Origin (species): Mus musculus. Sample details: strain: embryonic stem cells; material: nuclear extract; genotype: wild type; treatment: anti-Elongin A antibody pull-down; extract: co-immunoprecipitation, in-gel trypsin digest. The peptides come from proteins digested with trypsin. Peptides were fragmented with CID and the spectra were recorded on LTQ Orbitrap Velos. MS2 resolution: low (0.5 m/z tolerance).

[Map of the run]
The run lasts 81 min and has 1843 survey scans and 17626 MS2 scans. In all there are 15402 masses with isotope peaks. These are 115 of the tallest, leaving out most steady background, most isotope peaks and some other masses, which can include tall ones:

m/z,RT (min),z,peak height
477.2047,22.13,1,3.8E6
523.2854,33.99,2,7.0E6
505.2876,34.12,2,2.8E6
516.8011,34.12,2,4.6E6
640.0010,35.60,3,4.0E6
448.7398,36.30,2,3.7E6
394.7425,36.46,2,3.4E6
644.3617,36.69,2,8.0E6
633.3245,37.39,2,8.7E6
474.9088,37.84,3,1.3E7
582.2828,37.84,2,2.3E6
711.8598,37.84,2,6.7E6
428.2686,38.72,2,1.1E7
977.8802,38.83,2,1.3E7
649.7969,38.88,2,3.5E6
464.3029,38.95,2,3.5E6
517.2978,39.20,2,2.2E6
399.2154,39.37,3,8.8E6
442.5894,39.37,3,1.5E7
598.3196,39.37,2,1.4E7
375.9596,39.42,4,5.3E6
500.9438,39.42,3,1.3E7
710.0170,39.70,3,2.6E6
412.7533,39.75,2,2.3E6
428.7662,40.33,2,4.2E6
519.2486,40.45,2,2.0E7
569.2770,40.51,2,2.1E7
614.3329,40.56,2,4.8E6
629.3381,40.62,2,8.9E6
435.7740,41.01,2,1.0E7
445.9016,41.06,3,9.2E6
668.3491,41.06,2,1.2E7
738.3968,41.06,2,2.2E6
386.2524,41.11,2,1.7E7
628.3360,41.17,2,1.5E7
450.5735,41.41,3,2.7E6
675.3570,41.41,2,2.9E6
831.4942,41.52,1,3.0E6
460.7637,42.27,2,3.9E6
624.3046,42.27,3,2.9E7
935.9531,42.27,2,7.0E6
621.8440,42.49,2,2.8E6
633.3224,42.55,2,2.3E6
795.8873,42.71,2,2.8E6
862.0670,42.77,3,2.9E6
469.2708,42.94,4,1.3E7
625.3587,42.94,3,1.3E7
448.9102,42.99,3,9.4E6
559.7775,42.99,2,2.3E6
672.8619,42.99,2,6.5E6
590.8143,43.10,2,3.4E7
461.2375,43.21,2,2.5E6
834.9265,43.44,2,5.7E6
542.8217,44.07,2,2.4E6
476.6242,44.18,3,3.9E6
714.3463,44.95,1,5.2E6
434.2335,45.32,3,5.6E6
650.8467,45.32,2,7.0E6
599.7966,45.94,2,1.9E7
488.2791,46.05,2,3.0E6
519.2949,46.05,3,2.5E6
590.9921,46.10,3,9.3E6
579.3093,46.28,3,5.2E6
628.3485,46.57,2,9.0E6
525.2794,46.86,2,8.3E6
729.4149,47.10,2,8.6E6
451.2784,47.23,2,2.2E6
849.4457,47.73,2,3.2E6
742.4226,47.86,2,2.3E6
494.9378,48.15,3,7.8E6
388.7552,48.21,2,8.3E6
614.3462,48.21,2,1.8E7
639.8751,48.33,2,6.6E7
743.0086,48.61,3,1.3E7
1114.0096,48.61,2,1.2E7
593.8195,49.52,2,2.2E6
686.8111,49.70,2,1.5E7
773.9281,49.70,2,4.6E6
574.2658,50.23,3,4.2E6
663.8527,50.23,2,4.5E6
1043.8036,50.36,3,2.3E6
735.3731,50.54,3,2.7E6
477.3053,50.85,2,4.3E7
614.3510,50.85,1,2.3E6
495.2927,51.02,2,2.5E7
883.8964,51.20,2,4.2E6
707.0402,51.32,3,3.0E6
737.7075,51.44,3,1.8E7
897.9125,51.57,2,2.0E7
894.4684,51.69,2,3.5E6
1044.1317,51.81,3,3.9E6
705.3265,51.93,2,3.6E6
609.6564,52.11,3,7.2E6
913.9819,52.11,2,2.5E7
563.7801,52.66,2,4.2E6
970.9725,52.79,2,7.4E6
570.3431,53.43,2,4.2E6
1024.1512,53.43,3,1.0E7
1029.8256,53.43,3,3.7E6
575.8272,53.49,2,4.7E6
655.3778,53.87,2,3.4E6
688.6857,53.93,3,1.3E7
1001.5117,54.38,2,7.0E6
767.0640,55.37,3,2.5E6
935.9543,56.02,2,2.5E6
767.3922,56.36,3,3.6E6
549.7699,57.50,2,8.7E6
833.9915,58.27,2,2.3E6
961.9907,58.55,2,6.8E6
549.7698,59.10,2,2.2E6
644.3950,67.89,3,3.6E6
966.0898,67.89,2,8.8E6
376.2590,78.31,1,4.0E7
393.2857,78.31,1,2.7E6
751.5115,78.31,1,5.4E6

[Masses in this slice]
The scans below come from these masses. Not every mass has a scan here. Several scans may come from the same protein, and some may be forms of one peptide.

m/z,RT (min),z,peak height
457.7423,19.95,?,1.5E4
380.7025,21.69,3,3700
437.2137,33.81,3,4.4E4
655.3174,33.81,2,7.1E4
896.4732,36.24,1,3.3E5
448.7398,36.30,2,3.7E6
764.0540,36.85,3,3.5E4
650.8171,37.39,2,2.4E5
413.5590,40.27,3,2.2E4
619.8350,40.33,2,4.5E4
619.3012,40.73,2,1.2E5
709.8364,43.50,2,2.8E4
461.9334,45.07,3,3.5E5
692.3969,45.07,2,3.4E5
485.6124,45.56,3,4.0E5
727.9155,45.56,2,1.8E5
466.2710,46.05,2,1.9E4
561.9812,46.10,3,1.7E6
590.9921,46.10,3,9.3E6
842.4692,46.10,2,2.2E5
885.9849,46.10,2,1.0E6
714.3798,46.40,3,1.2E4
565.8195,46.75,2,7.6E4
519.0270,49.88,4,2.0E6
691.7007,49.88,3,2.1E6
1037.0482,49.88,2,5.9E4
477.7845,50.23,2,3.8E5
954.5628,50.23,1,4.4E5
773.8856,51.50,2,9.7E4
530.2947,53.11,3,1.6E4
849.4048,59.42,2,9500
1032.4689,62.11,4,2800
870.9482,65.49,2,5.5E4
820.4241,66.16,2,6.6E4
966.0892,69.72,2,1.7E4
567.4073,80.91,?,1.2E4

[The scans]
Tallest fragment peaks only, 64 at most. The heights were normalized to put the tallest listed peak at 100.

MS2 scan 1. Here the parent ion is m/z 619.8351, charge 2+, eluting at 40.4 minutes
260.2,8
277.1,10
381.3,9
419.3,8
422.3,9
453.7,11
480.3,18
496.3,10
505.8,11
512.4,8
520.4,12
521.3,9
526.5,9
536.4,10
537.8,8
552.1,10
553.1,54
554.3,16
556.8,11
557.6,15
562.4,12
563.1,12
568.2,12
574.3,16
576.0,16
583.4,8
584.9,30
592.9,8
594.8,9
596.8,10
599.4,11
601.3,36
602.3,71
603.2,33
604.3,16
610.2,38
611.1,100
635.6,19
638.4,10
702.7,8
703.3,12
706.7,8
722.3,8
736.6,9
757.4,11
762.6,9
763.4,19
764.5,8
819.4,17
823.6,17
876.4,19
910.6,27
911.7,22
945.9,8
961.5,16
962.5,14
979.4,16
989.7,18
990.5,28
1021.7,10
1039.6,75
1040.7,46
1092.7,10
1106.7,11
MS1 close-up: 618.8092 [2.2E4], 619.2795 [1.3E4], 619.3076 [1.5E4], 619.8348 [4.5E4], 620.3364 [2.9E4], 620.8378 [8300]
What it could be:
  AKESSTVFELK | 0.99
Protein: Elongin-B (Elob, P62869)
Fragment annotation:
* 260.2 = y(2)
* 520.4 = y(9)++
* 536.4 = y(4)
* 611.1 = precursor-H2O++
* 635.6 = y(5)
* 703.3 = b(7)
* 736.6 = y(6)
* 823.6 = y(7)
* 910.6 = y(8)
* 961.5 = b(9)-H2O
* 979.4 = b(9)
* 1039.6 = y(9)
* 1040.7 = y(9) isotope
* 1092.7 = b(10)

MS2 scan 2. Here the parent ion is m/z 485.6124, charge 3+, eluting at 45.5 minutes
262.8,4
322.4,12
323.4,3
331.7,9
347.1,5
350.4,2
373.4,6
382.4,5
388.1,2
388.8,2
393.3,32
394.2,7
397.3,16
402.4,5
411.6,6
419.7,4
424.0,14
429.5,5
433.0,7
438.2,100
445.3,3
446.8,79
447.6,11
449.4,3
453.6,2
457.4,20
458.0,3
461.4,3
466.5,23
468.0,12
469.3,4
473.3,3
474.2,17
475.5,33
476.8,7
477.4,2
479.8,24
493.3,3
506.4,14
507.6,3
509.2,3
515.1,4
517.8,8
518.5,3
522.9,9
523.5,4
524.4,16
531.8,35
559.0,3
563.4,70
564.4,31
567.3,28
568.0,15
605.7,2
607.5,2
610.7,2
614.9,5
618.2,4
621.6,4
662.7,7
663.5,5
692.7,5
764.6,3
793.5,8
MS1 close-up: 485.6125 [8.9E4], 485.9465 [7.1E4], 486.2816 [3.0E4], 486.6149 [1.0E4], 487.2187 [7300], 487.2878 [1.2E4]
What it could be:
  ARPQAPATVGLAFR | 0.99
Protein: Elongin-B (Elob, P62869)
Fragment annotation:
* 322.4 = y(2)
* 331.7 = y(6)++
* 382.4 = y(7)++
* 393.3 = y(3)
* 394.2 = y(3) isotope
* 397.3 = b(8)++
* 446.8 = b(9)++
* 457.4 = y(9)-H2O++
* 466.5 = y(9)++ or b(10)-H2O++
* 475.5 = b(10)++
* 479.8 = precursor-H2O+++
* 506.4 = y(4)
* 507.6 = y(4) isotope
* 522.9 = b(11)-H2O++
* 524.4 = b(5)
* 531.8 = b(11)++
* 563.4 = y(5)
* 564.4 = y(5) isotope
* 567.3 = b(12)++
* 793.5 = b(8)

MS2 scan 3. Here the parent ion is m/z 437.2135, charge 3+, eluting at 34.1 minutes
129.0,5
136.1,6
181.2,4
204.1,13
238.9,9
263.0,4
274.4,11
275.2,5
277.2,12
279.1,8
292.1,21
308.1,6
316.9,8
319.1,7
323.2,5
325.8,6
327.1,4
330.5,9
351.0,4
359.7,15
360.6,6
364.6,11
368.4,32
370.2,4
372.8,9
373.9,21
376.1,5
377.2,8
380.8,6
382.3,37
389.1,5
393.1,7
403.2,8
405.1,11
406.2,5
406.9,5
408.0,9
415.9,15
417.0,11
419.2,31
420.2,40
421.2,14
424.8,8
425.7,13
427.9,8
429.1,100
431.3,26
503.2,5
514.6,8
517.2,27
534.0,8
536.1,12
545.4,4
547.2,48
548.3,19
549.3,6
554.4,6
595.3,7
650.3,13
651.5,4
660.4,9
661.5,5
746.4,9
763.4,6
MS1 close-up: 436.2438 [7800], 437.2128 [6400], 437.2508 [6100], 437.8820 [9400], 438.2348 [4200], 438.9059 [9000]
What it could be:
  YKDDQLLDDGK | 0.99
Protein: Elongin-B (Elob, P62869)
Fragment annotation:
* 204.1 = y(2)
* 274.4 = y(5)++
* 292.1 = b(2)
* 319.1 = y(3)
* 325.8 = b(5)++
* 330.5 = y(6)++
* 382.3 = b(6)++
* 389.1 = b(3)-H2O
* 431.3 = precursor-H2O+++
* 547.2 = y(5)
* 548.3 = y(5) isotope
* 650.3 = b(5)
* 651.5 = b(5) isotope
* 660.4 = y(6)
* 763.4 = b(6)

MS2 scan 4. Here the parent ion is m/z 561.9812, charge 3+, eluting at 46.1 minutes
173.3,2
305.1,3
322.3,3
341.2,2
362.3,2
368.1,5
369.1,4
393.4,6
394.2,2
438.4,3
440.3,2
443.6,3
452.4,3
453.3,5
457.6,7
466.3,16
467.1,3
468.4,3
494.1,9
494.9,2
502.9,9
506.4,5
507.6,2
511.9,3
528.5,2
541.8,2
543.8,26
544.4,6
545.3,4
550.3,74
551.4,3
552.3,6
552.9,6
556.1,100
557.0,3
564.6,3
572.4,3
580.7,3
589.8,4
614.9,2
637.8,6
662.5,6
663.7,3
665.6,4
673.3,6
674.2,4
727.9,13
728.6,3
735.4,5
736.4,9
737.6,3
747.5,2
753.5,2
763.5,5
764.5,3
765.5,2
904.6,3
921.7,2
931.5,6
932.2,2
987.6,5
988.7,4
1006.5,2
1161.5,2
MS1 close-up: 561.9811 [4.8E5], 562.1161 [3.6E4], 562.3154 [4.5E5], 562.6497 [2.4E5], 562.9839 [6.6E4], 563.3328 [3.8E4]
Compared with scan 2, the neutral mass is about 229.11 Da heavier. The peaks in common include scan 2's y(2), y(3) and y(4). Moved by the same mass, divided by the ion's charge: scan 2's b(5) to 753.5 (b(7) here), b(8)++ to 511.9 (b(10)++ here).
What it could be:
  QTARPQAPATVGLAFR | 0.99
Protein: Elongin-B (Elob, P62869)
Fragment annotation:
* 322.3 = y(2)
* 393.4 = y(3)
* 394.2 = y(3) isotope
* 440.3 = b(4)-NH3
* 466.3 = y(9)++
* 502.9 = b(10)-H2O++
* 506.4 = y(4)
* 511.9 = b(10)++
* 556.1 = precursor-H2O+++
* 662.5 = y(6)
* 727.9 = y(14)++
* 736.4 = b(7)-NH3
* 737.6 = b(7)-NH3 isotope
* 753.5 = b(7)
* 763.5 = y(7)
* 921.7 = b(9)
* 931.5 = y(9)

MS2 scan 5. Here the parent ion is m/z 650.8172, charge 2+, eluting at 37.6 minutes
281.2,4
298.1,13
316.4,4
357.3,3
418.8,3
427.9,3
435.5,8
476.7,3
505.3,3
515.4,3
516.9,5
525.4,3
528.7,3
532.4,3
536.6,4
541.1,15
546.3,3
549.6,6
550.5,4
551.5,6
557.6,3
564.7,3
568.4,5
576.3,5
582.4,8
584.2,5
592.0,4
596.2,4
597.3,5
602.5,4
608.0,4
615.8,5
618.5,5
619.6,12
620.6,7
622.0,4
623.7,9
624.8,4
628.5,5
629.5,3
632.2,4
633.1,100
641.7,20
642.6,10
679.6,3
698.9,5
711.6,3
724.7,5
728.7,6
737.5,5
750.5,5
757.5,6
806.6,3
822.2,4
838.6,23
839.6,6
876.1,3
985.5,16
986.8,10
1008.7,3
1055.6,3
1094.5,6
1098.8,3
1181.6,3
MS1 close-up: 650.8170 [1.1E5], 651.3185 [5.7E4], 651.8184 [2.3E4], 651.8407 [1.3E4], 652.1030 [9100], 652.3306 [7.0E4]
What it could be:
  TTIFTDAKESST | 0.99
Protein: Elongin-B (Elob, P62869)
Fragment annotation:
* 298.1 = b(3)-H2O
* 316.4 = b(3)
* 435.5 = a(4)
* 541.1 = y(10)-H2O++
* 546.3 = b(5)-H2O
* 551.5 = y(5)
* 582.4 = b(11)-H2O++
* 641.7 = precursor-H2O++
* 737.5 = y(7)
* 750.5 = b(7)
* 838.6 = y(8)
* 839.6 = y(8) isotope
* 985.5 = y(9)
* 1094.5 = b(10)

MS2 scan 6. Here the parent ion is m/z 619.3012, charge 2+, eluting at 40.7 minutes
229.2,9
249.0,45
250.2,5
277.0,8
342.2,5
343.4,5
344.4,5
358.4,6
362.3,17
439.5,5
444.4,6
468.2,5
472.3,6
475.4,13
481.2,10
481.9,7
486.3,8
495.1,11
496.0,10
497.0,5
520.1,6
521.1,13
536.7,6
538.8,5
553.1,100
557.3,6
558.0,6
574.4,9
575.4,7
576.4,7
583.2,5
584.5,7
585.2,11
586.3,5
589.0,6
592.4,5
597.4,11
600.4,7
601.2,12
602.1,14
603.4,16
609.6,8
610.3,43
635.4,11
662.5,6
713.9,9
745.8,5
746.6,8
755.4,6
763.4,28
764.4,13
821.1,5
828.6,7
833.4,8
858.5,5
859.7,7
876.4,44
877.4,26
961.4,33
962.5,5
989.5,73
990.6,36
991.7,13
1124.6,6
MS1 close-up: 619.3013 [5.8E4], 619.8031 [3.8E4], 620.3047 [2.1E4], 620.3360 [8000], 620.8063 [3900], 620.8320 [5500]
What it could be:
  LYKDDQLLDD | 0.99
Protein: Elongin-B (Elob, P62869)
Fragment annotation:
* 249.0 = y(2)
* 277.0 = b(2)
* 362.3 = y(3)
* 475.4 = y(4)
* 481.2 = y(8)++
* 520.1 = b(4)
* 553.1 = b(9)++
* 585.2 = y(5)-H2O
* 603.4 = y(5)
* 610.3 = precursor-H2O++
* 635.4 = b(5)
* 763.4 = b(6)
* 764.4 = b(6) isotope
* 833.4 = y(7)
* 858.5 = b(7)-H2O
* 876.4 = b(7)
* 877.4 = b(7) isotope
* 961.4 = y(8)
* 962.5 = y(8) isotope
* 989.5 = b(8)
* 990.6 = b(8) isotope
* 1124.6 = y(9)

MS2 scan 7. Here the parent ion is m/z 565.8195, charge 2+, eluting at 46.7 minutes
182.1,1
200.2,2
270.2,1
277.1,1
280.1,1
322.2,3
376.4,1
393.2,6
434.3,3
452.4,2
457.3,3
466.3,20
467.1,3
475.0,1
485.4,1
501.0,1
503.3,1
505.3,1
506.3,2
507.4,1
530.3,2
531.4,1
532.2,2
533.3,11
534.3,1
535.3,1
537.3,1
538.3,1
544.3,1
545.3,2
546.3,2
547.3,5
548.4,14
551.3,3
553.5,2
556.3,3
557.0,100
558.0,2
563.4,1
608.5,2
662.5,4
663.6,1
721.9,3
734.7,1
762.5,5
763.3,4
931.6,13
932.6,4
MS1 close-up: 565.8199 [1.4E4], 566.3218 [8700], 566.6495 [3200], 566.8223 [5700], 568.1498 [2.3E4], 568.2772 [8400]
Relative to scan 2, this peptide measures about 324.19 Da lighter. Recurring here: scan 2's y(2), y(3) and y(4).
What it could be:
  QAPATVGLAFR | 0.99
Protein: Elongin-B (Elob, P62869)
Fragment annotation:
* 322.2 = y(2)
* 393.2 = y(3)
* 457.3 = y(9)-H2O++
* 466.3 = y(9)++
* 506.3 = y(4)
* 551.3 = b(6)-NH3
* 557.0 = precursor-H2O++
* 662.5 = y(6)
* 663.6 = y(6) isotope
* 931.6 = y(9)
* 932.6 = y(9) isotope

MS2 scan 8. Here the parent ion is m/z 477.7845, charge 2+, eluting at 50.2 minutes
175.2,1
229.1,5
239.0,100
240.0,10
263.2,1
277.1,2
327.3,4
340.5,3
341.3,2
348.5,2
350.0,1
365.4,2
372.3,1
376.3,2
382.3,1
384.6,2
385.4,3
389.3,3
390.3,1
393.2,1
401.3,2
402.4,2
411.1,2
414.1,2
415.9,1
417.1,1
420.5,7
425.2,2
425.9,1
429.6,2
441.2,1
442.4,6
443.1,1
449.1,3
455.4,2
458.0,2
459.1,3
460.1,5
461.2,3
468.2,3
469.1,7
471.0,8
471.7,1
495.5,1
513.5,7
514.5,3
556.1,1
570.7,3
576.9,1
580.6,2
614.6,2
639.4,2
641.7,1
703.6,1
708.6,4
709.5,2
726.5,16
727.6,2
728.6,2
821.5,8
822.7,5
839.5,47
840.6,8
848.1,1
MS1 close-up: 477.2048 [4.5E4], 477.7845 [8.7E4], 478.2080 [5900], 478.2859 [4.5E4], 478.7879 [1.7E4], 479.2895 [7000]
What it could be:
  VTIAQGGVLP | 0.99
Protein: Histone H2A type 2-A (Hist2h2aa1, Q6GSS7) (or a close relative)
Fragment annotation:
* 229.1 = y(2)
* 442.4 = y(5)
* 513.5 = b(5)
* 514.5 = b(5) isotope
* 708.6 = b(8)-H2O
* 726.5 = b(8)
* 727.6 = b(8) isotope
* 821.5 = b(9)-H2O
* 839.5 = b(9)
* 840.6 = b(9) isotope

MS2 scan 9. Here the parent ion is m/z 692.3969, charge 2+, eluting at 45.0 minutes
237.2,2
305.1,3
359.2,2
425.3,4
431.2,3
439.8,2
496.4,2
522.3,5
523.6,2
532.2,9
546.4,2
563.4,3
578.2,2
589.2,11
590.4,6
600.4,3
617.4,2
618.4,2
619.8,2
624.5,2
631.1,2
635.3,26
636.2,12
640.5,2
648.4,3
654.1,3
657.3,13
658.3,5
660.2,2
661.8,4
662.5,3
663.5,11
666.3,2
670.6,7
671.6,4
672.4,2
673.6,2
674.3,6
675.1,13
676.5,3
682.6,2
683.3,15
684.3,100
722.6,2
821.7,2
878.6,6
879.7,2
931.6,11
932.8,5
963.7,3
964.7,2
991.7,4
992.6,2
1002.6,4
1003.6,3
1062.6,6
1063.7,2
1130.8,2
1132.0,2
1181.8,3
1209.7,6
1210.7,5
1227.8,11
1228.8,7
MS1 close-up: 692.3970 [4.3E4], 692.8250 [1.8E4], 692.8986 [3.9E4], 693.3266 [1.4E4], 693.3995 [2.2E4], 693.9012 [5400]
What it could be:
  RPQAPATVGLAFR | 0.99
Protein: Elongin-B (Elob, P62869)
Fragment annotation:
* 237.2 = b(2)-NH3
* 425.3 = a(4)
* 522.3 = a(5)
* 532.2 = b(5)-H2O
* 563.4 = y(5)
* 662.5 = y(6)
* 683.3 = precursor-H2O++
* 684.3 = precursor-NH3++
* 878.6 = b(9)
* 879.7 = b(9) isotope
* 931.6 = y(9)
* 932.8 = y(9) isotope
* 991.7 = b(10)
* 992.6 = b(10) isotope
* 1002.6 = y(10)
* 1003.6 = y(10) isotope
* 1062.6 = b(11)
* 1063.7 = b(11) isotope
* 1130.8 = y(11)
* 1181.8 = a(12)
* 1227.8 = y(12)
* 1228.8 = y(12) isotope

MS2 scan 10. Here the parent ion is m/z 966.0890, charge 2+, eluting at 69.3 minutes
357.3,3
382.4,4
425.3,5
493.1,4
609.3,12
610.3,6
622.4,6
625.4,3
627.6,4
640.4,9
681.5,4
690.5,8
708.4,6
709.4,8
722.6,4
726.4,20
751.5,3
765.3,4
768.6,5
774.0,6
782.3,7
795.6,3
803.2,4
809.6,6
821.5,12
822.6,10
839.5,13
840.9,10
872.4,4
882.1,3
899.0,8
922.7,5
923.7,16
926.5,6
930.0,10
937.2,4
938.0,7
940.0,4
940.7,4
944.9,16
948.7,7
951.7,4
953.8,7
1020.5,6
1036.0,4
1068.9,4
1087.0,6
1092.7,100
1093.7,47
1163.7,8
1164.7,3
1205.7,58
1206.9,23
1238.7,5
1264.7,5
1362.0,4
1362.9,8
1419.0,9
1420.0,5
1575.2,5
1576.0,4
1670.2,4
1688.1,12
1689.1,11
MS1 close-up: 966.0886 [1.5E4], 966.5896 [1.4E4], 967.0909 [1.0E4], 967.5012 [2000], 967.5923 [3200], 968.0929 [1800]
Against scan 8, the neutral mass is about 976.61 Da heavier. Recurring here: that scan's b(8) and b(9). Moved by the same mass: scan 8's y(2) to 1205.7 (y(11) here), y(5) to 1419.0 (y(14) here).
What it could be:
  VTIAQGGVLPNIQAVLLPK | 0.99
Protein: Histone H2A type 2-A (Hist2h2aa1, Q6GSS7) (or a close relative)
Fragment annotation:
* 609.3 = b(7)-H2O
* 622.4 = y(6)-H2O
* 640.4 = y(6)
* 681.5 = y(13)++
* 708.4 = b(8)-H2O
* 709.4 = b(8)-NH3
* 726.4 = b(8)
* 751.5 = y(7)-NH3
* 768.6 = y(7)
* 774.0 = y(15)++
* 809.6 = y(16)++
* 821.5 = b(9)-H2O
* 839.5 = b(9)
* 1092.7 = y(10)
* 1093.7 = y(10) isotope
* 1163.7 = b(12)
* 1164.7 = b(12) isotope
* 1205.7 = y(11)
* 1206.9 = y(11) isotope
* 1362.0 = y(13)
* 1362.9 = b(14)
* 1419.0 = y(14)
* 1420.0 = y(14) isotope
* 1670.2 = b(17)-H2O
* 1688.1 = b(17)
* 1689.1 = b(17) isotope

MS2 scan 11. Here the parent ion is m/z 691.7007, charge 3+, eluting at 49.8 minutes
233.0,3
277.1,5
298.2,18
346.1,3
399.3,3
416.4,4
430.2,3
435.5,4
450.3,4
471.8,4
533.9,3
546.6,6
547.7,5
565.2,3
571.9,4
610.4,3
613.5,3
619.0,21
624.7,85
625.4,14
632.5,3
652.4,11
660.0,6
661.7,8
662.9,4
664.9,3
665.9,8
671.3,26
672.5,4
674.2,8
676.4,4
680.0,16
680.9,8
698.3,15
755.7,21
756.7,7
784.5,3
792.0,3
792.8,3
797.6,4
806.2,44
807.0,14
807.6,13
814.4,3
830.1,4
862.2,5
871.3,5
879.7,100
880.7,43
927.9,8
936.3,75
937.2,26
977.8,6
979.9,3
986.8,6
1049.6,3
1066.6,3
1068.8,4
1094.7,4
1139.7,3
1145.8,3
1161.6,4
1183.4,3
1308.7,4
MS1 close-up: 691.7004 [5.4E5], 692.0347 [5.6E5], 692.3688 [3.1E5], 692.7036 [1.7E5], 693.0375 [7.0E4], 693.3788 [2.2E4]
What it could be:
  TTIFTDAKESSTVFELKR | 0.99
Protein: Elongin-B (Elob, P62869)
Fragment annotation:
* 298.2 = b(3)-H2O
* 416.4 = y(3)
* 533.9 = y(9)++
* 624.7 = y(16)+++
* 652.4 = y(17)-H2O+++ or y(17)-NH3+++
* 674.2 = y(5)-H2O
* 698.3 = y(12)++
* 755.7 = y(13)++
* 806.2 = y(14)++
* 879.7 = y(15)++
* 936.3 = y(16)++
* 986.8 = y(17)++
* 1066.6 = y(9)
* 1094.7 = b(10)

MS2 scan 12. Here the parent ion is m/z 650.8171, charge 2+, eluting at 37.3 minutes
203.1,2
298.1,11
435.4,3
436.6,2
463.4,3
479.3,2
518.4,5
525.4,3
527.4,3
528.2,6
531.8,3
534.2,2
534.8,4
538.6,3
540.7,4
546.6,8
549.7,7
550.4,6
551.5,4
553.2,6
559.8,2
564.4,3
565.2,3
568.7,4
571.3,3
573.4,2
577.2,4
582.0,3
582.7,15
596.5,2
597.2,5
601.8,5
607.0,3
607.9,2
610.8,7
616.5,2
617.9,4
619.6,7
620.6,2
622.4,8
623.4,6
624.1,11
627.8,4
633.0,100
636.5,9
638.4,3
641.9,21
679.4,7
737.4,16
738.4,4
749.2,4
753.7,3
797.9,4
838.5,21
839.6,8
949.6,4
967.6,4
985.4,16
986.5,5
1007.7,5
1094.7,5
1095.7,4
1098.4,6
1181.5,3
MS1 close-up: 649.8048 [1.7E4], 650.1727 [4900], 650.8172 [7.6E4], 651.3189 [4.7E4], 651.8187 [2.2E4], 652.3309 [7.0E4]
Same precursor as scan 5 and at about the same time. The peaks in common include scan 5's b(10), y(7), y(8) and y(9).
What it could be:
  TTIFTDAKESST | 0.99
Protein: Elongin-B (Elob, P62869)
Fragment annotation:
* 203.1 = b(2)
* 298.1 = b(3)-H2O
* 435.4 = a(4)
* 463.4 = b(4)
* 546.6 = b(5)-H2O
* 564.4 = b(5)
* 622.4 = y(6)
* 641.9 = precursor-H2O++
* 679.4 = b(6)
* 737.4 = y(7)
* 738.4 = y(7) isotope
* 838.5 = y(8)
* 839.6 = y(8) isotope
* 967.6 = y(9)-H2O
* 985.4 = y(9)
* 986.5 = y(9) isotope
* 1007.7 = b(9)
* 1094.7 = b(10)
* 1095.7 = b(10) isotope

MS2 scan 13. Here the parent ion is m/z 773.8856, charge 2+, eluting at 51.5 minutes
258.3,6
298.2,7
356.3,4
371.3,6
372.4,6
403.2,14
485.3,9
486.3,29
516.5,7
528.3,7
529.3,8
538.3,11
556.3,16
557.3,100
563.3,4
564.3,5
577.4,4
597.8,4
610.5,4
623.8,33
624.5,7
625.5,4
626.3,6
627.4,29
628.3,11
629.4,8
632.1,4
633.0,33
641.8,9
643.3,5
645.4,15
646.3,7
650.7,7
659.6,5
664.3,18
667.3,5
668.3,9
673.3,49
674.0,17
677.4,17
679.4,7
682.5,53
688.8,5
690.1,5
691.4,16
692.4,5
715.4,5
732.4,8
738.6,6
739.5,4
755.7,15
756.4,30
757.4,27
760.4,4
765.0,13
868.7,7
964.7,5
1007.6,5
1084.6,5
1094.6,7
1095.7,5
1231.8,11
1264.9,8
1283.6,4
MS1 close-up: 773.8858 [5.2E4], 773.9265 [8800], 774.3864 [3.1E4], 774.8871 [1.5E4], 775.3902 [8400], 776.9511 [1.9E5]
Against scan 5, this peptide measures about 246.14 Da heavier. Recurring here: scan 5's b(10). Moved by the same mass: that scan's y(8) to 1084.6 (y(10) here), y(9) to 1231.8 (y(11) here).
What it could be:
  TTIFTDAKESSTVF | 0.99
Protein: Elongin-B (Elob, P62869)
Fragment annotation:
* 298.2 = b(3)-H2O
* 564.3 = b(5)
* 633.0 = b(12)-H2O++
* 641.8 = b(12)++
* 673.3 = y(12)++
* 679.4 = b(6)
* 682.5 = b(13)-H2O++
* 691.4 = b(13)++
* 732.4 = b(7)-H2O
* 765.0 = precursor-H2O++
* 1007.6 = b(9)
* 1084.6 = y(10)
* 1094.6 = b(10)
* 1095.7 = b(10) isotope
* 1231.8 = y(11)

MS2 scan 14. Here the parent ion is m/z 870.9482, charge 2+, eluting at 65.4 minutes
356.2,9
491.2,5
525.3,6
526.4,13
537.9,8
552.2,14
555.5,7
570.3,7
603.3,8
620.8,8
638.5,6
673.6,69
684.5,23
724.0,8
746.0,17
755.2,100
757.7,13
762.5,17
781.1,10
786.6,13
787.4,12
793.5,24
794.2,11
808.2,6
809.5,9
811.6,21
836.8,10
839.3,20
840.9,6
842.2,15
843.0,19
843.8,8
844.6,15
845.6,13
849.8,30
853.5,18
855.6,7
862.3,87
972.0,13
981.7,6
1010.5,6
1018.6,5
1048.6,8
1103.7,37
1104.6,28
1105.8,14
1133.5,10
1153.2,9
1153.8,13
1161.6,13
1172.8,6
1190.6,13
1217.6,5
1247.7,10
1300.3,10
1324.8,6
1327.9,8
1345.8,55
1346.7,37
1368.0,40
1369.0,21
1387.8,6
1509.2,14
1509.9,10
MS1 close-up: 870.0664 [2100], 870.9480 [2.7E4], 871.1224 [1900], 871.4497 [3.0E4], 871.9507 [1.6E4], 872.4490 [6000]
What it could be:
  VGAGAPVYM(ox)AAVLEYLT | 0.90
  VGAGAP(ox)VYMAAVLEYLT | 0.05
Protein: Histone H2A type 2-A (Hist2h2aa1, Q6GSS7) (or a close relative)
Fragment annotation for the first candidate:
* 356.2 = b(5)
* 525.3 = y(4)
* 552.2 = b(7)
* 638.5 = y(5)
* 844.6 = b(9)-H2O
* 862.3 = precursor-H2O++
* 1103.7 = b(12)
* 1104.6 = b(12) isotope
* 1345.8 = b(14)
* 1346.7 = b(14) isotope

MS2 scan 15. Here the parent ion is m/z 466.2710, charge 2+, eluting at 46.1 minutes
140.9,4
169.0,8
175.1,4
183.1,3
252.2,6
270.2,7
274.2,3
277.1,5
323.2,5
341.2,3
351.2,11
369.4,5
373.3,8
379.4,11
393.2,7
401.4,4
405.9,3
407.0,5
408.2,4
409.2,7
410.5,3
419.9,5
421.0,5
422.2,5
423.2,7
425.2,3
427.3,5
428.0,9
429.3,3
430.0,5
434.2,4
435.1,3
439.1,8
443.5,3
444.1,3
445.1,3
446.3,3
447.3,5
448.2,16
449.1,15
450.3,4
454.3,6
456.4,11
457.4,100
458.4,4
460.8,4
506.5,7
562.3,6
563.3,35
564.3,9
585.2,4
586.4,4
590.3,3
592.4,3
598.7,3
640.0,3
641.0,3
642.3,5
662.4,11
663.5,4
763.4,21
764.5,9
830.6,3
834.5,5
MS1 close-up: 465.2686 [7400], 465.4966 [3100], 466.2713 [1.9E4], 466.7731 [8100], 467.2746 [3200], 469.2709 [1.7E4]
Against scan 2, the neutral mass is about 523.29 Da lighter. The peaks in common include that scan's y(3) and y(5). Moved by the same mass: scan 2's b(8) to 270.2 (b(3) here).
What it could be:
  PATVGLAFR | 0.99
Protein: Elongin-B (Elob, P62869)
Fragment annotation:
* 175.1 = y(1)
* 252.2 = b(3)-H2O
* 270.2 = b(3)
* 341.2 = a(4)
* 351.2 = b(4)-H2O
* 373.3 = y(7)-H2O++
* 393.2 = y(3)
* 457.4 = precursor-H2O++
* 563.3 = y(5)
* 564.3 = y(5) isotope
* 592.4 = b(7)-H2O
* 662.4 = y(6)
* 663.5 = y(6) isotope
* 763.4 = y(7)
* 764.5 = y(7) isotope
* 834.5 = y(8)

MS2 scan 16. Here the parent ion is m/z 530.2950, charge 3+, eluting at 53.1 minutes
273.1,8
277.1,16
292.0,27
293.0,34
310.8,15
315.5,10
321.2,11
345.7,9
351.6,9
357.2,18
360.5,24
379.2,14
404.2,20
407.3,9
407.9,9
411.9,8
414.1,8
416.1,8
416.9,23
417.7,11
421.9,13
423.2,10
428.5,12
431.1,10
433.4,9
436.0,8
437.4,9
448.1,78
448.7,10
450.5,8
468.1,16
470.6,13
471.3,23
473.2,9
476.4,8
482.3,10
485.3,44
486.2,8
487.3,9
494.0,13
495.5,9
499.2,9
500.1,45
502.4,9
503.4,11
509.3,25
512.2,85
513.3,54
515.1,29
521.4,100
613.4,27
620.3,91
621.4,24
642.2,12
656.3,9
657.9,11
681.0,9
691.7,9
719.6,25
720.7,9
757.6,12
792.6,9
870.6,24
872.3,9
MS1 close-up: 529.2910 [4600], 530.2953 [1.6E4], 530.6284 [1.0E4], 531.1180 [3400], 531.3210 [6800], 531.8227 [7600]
What it could be:
  LDKLWTLVSEQTR | 0.99
Protein: Large ribosomal subunit protein uL15 (Rpl27a, P14115)
Fragment annotation:
* 357.2 = b(3)
* 360.5 = y(6)++
* 379.2 = b(6)++
* 404.2 = y(3)
* 416.9 = y(7)++
* 436.0 = b(7)++
* 476.4 = b(8)-H2O++
* 485.3 = b(8)++
* 620.3 = y(5)
* 621.4 = y(5) isotope
* 681.0 = y(11)++

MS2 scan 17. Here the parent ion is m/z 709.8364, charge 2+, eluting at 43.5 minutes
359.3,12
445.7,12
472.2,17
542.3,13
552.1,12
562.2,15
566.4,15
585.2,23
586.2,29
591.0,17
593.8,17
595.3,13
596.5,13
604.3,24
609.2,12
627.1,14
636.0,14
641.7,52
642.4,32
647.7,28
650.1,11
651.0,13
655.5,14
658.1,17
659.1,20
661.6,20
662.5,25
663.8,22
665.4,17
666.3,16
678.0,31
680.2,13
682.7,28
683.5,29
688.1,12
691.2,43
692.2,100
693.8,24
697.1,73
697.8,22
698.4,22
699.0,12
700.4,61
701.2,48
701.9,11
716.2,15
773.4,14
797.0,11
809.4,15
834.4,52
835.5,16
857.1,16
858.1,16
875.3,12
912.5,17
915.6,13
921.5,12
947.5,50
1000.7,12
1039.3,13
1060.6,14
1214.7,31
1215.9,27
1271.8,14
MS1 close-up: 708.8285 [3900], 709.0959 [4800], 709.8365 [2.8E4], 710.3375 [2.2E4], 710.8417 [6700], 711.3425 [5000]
What it could be:
  DDQLLDDGKTLGE | 0.99
Protein: Elongin-B (Elob, P62869)
Fragment annotation:
* 472.2 = b(4)
* 585.2 = b(5)
* 604.3 = y(6)
* 834.4 = y(8)
* 835.5 = y(8) isotope
* 947.5 = y(9)
* 1060.6 = y(10)
* 1214.7 = b(11)

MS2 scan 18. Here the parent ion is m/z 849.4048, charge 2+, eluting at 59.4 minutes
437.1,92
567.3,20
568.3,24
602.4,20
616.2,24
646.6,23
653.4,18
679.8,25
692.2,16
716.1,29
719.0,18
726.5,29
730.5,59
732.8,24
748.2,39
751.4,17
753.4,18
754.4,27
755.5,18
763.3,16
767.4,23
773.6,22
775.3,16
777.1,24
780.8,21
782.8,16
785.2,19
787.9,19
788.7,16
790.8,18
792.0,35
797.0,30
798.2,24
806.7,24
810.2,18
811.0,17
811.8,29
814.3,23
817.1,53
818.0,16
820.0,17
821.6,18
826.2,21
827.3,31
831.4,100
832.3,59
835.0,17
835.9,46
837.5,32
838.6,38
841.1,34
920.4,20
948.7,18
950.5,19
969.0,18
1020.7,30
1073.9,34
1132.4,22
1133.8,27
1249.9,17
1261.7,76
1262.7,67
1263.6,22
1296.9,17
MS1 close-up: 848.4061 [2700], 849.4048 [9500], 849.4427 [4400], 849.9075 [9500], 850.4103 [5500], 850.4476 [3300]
What it could be:
  ADDTFEALRIEPFSS | 0.98
Protein: Elongin-B (Elob, P62869)
Fragment annotation:
* 679.8 = y(6) or b(6)
* 814.3 = y(14)++
* 835.9 = y(7)
* 948.7 = y(8)

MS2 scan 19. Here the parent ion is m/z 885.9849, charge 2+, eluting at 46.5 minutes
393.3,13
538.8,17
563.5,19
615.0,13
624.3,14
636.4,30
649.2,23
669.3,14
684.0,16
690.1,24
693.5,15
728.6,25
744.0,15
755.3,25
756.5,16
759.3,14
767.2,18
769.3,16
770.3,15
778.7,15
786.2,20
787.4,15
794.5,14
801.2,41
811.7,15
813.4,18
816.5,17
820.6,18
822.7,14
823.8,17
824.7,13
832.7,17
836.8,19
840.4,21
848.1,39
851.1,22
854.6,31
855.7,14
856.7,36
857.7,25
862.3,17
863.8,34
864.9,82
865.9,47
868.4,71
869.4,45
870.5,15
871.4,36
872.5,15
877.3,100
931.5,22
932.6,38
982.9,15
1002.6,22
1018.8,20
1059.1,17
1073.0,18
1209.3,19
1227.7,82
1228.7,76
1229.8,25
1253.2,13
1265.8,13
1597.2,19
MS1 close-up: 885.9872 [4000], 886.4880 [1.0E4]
Against scan 4, this peptide measures about 87.03 Da heavier. The two peak together, so the shorter may have broken off the longer in the ion source. Shared peaks include scan 4's y(3) and y(9). Moved by the same mass: that scan's b(7) to 840.4 (b(8) here).
What it could be:
  SQTARPQAPATVGLAFR | 0.99
Protein: Elongin-B (Elob, P62869)
Fragment annotation:
* 393.3 = y(3)
* 563.5 = y(5)
* 624.3 = b(6)-NH3
* 690.1 = b(14)++
* 769.3 = b(7)
* 778.7 = y(15)++
* 816.5 = y(8)-H2O
* 840.4 = b(8)
* 877.3 = precursor-H2O++
* 931.5 = y(9)
* 1002.6 = y(10)
* 1227.7 = y(12)
* 1228.7 = y(12) isotope
* 1265.8 = b(13)

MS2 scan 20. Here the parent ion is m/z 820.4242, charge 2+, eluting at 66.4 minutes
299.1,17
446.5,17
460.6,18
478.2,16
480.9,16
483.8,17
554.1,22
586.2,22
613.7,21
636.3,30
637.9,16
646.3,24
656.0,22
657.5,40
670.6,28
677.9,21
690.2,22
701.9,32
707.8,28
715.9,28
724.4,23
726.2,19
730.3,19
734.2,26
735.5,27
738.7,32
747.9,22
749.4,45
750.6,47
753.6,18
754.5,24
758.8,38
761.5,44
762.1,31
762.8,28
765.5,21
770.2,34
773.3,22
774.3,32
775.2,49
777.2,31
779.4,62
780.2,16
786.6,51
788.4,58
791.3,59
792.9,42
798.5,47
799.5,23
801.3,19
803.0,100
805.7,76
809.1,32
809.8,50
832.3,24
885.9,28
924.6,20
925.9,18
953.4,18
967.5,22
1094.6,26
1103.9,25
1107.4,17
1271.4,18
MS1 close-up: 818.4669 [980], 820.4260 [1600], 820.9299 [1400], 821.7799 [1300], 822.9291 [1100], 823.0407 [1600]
What it could be:
  VGAGAPVYM(ox)AAVLEYL | 0.30
Protein: Histone H2A type 2-A (Hist2h2aa1, Q6GSS7) (or a close relative), if the peptide is right
Fragment annotation:
* 636.3 = y(5)

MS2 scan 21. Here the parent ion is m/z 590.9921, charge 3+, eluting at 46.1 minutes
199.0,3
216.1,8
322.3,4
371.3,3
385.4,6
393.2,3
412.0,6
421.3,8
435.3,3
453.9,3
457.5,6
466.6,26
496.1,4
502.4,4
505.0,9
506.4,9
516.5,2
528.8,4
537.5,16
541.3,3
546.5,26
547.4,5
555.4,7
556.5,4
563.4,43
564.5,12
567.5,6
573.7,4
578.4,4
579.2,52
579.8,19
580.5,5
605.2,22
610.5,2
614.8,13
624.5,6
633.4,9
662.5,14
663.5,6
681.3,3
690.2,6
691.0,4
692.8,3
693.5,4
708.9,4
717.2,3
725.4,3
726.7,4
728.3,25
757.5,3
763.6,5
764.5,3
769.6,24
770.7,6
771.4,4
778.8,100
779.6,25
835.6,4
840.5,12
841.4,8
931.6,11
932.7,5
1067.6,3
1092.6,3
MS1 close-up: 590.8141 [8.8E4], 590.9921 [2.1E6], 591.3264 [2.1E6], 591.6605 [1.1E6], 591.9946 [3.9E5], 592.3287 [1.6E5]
The same neutral mass as scan 19, in a different charge state and at about the same time. The peaks in common include scan 19's b(8), y(5), y(9) and y(15)++.
What it could be:
  SQTARPQAPATVGLAFR | 0.99
Protein: Elongin-B (Elob, P62869)
Fragment annotation:
* 216.1 = b(2)
* 322.3 = y(2)
* 371.3 = b(4)-NH3
* 466.6 = y(9)++
* 505.0 = b(10)++
* 506.4 = y(4)
* 546.5 = b(11)-H2O++
* 555.4 = b(11)++
* 563.4 = y(5)
* 564.5 = y(5) isotope
* 605.2 = b(12)++
* 614.8 = y(12)++
* 633.4 = b(13)++
* 662.5 = y(6)
* 663.5 = y(6) isotope
* 728.3 = y(14)++
* 763.6 = y(7)
* 764.5 = y(7) isotope
* 769.6 = b(7) or y(15)-H2O++
* 778.8 = y(15)++
* 840.5 = b(8)
* 931.6 = y(9)
* 932.7 = y(9) isotope
* 1092.6 = b(11)-NH3

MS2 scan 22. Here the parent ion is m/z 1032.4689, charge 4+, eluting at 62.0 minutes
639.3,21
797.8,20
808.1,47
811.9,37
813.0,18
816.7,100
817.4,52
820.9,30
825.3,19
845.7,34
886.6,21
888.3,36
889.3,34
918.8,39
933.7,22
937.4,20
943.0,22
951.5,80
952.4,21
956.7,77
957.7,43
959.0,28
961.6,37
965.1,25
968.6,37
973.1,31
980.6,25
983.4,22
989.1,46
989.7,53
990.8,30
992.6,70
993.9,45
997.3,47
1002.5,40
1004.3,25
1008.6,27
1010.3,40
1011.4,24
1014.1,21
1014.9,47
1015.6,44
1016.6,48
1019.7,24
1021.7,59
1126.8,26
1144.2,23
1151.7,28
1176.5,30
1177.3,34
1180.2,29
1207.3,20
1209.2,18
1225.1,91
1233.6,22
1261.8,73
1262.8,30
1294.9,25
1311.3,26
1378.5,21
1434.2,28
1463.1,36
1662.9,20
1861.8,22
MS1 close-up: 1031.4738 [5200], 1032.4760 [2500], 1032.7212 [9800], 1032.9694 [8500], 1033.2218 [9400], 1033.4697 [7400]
What it could be: unknown

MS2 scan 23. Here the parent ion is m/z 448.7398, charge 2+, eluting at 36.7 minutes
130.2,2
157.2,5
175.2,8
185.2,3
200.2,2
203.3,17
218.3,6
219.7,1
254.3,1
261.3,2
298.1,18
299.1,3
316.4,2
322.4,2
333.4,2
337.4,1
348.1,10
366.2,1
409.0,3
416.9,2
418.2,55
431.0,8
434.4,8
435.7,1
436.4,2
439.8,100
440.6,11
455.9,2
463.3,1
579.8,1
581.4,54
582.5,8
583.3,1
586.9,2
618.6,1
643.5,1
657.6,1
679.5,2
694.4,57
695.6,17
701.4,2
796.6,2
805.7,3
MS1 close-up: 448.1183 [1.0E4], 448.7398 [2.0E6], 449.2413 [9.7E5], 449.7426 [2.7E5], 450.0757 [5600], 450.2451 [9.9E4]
Against scan 12, the neutral mass is about 404.15 Da lighter. Recurring here: scan 12's b(2) and b(6). Shifted by that mass: scan 12's y(6) to 218.3 (y(2) here), y(7) to 333.4 (y(3) here), y(8) to 434.4 (y(4) here), y(9) to 581.4 (y(5) here).
What it could be:
  TTIFTDAK | 0.99
Protein: Elongin-B (Elob, P62869)
Fragment annotation:
* 175.2 = a(2)
* 185.2 = b(2)-H2O
* 203.3 = b(2)
* 218.3 = y(2)
* 333.4 = y(3)
* 348.1 = y(6)++
* 434.4 = y(4)
* 439.8 = precursor-H2O++
* 581.4 = y(5)
* 582.5 = y(5) isotope
* 679.5 = b(6)
* 694.4 = y(6)
* 695.6 = y(6) isotope

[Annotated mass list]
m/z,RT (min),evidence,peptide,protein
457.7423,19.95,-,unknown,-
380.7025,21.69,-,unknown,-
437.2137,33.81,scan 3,YKDDQLLDDGK,Elob
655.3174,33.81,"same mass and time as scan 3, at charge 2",YKDDQLLDDGK,Elob
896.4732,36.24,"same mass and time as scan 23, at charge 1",TTIFTDAK,Elob
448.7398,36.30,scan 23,TTIFTDAK,Elob
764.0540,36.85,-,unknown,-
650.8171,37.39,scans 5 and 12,TTIFTDAKESST,Elob
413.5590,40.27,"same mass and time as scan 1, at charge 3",AKESSTVFELK,Elob
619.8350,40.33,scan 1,AKESSTVFELK,Elob
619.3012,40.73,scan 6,LYKDDQLLDD,Elob
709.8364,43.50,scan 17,DDQLLDDGKTLGE,Elob
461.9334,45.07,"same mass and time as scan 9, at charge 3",RPQAPATVGLAFR,Elob
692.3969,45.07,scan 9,RPQAPATVGLAFR,Elob
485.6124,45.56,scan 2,ARPQAPATVGLAFR,Elob
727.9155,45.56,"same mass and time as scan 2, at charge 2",ARPQAPATVGLAFR,Elob
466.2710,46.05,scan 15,PATVGLAFR,Elob
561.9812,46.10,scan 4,QTARPQAPATVGLAFR,Elob
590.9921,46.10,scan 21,SQTARPQAPATVGLAFR,Elob
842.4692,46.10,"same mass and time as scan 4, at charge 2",QTARPQAPATVGLAFR,Elob
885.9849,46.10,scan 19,SQTARPQAPATVGLAFR,Elob
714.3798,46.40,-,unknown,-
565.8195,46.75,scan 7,QAPATVGLAFR,Elob
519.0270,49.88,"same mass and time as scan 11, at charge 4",TTIFTDAKESSTVFELKR,Elob
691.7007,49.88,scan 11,TTIFTDAKESSTVFELKR,Elob
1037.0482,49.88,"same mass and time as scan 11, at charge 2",TTIFTDAKESSTVFELKR,Elob
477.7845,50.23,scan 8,VTIAQGGVLP,Hist2h2aa1 (or a close relative)
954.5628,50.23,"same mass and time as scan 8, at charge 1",VTIAQGGVLP,Hist2h2aa1 (or a close relative)
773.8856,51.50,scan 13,TTIFTDAKESSTVF,Elob
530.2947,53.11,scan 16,LDKLWTLVSEQTR,Rpl27a
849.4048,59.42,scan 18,ADDTFEALRIEPFSS,Elob
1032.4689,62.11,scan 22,unknown,-
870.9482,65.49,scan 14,VGAGAPVYM(ox)AAVLEYLT (site uncertain),Hist2h2aa1 (or a close relative)
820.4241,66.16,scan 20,VGAGAPVYM(ox)AAVLEYL (only a guess),"Hist2h2aa1 (or a close relative), if the peptide is right"
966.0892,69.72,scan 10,VTIAQGGVLPNIQAVLLPK,Hist2h2aa1 (or a close relative)
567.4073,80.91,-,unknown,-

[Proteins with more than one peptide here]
- Scans 1, 2, 3, 4, 5, 6, 7, 9, 11, 12, 13, 15, 17, 18, 19, 21 and 23: 15 peptides of Elongin-B (Elob, P62869). These scans cover residues 12-29, 44-59 and 64-95 of its 118 residues.
- Scans 8, 10 and 14: 3 peptides of Histone H2A type 2-A (Hist2h2aa1, Q6GSS7). These scans cover residues 44-60 and 101-119 of its 130 residues. Each could also come from a close relative. Scan 20 may belong here too.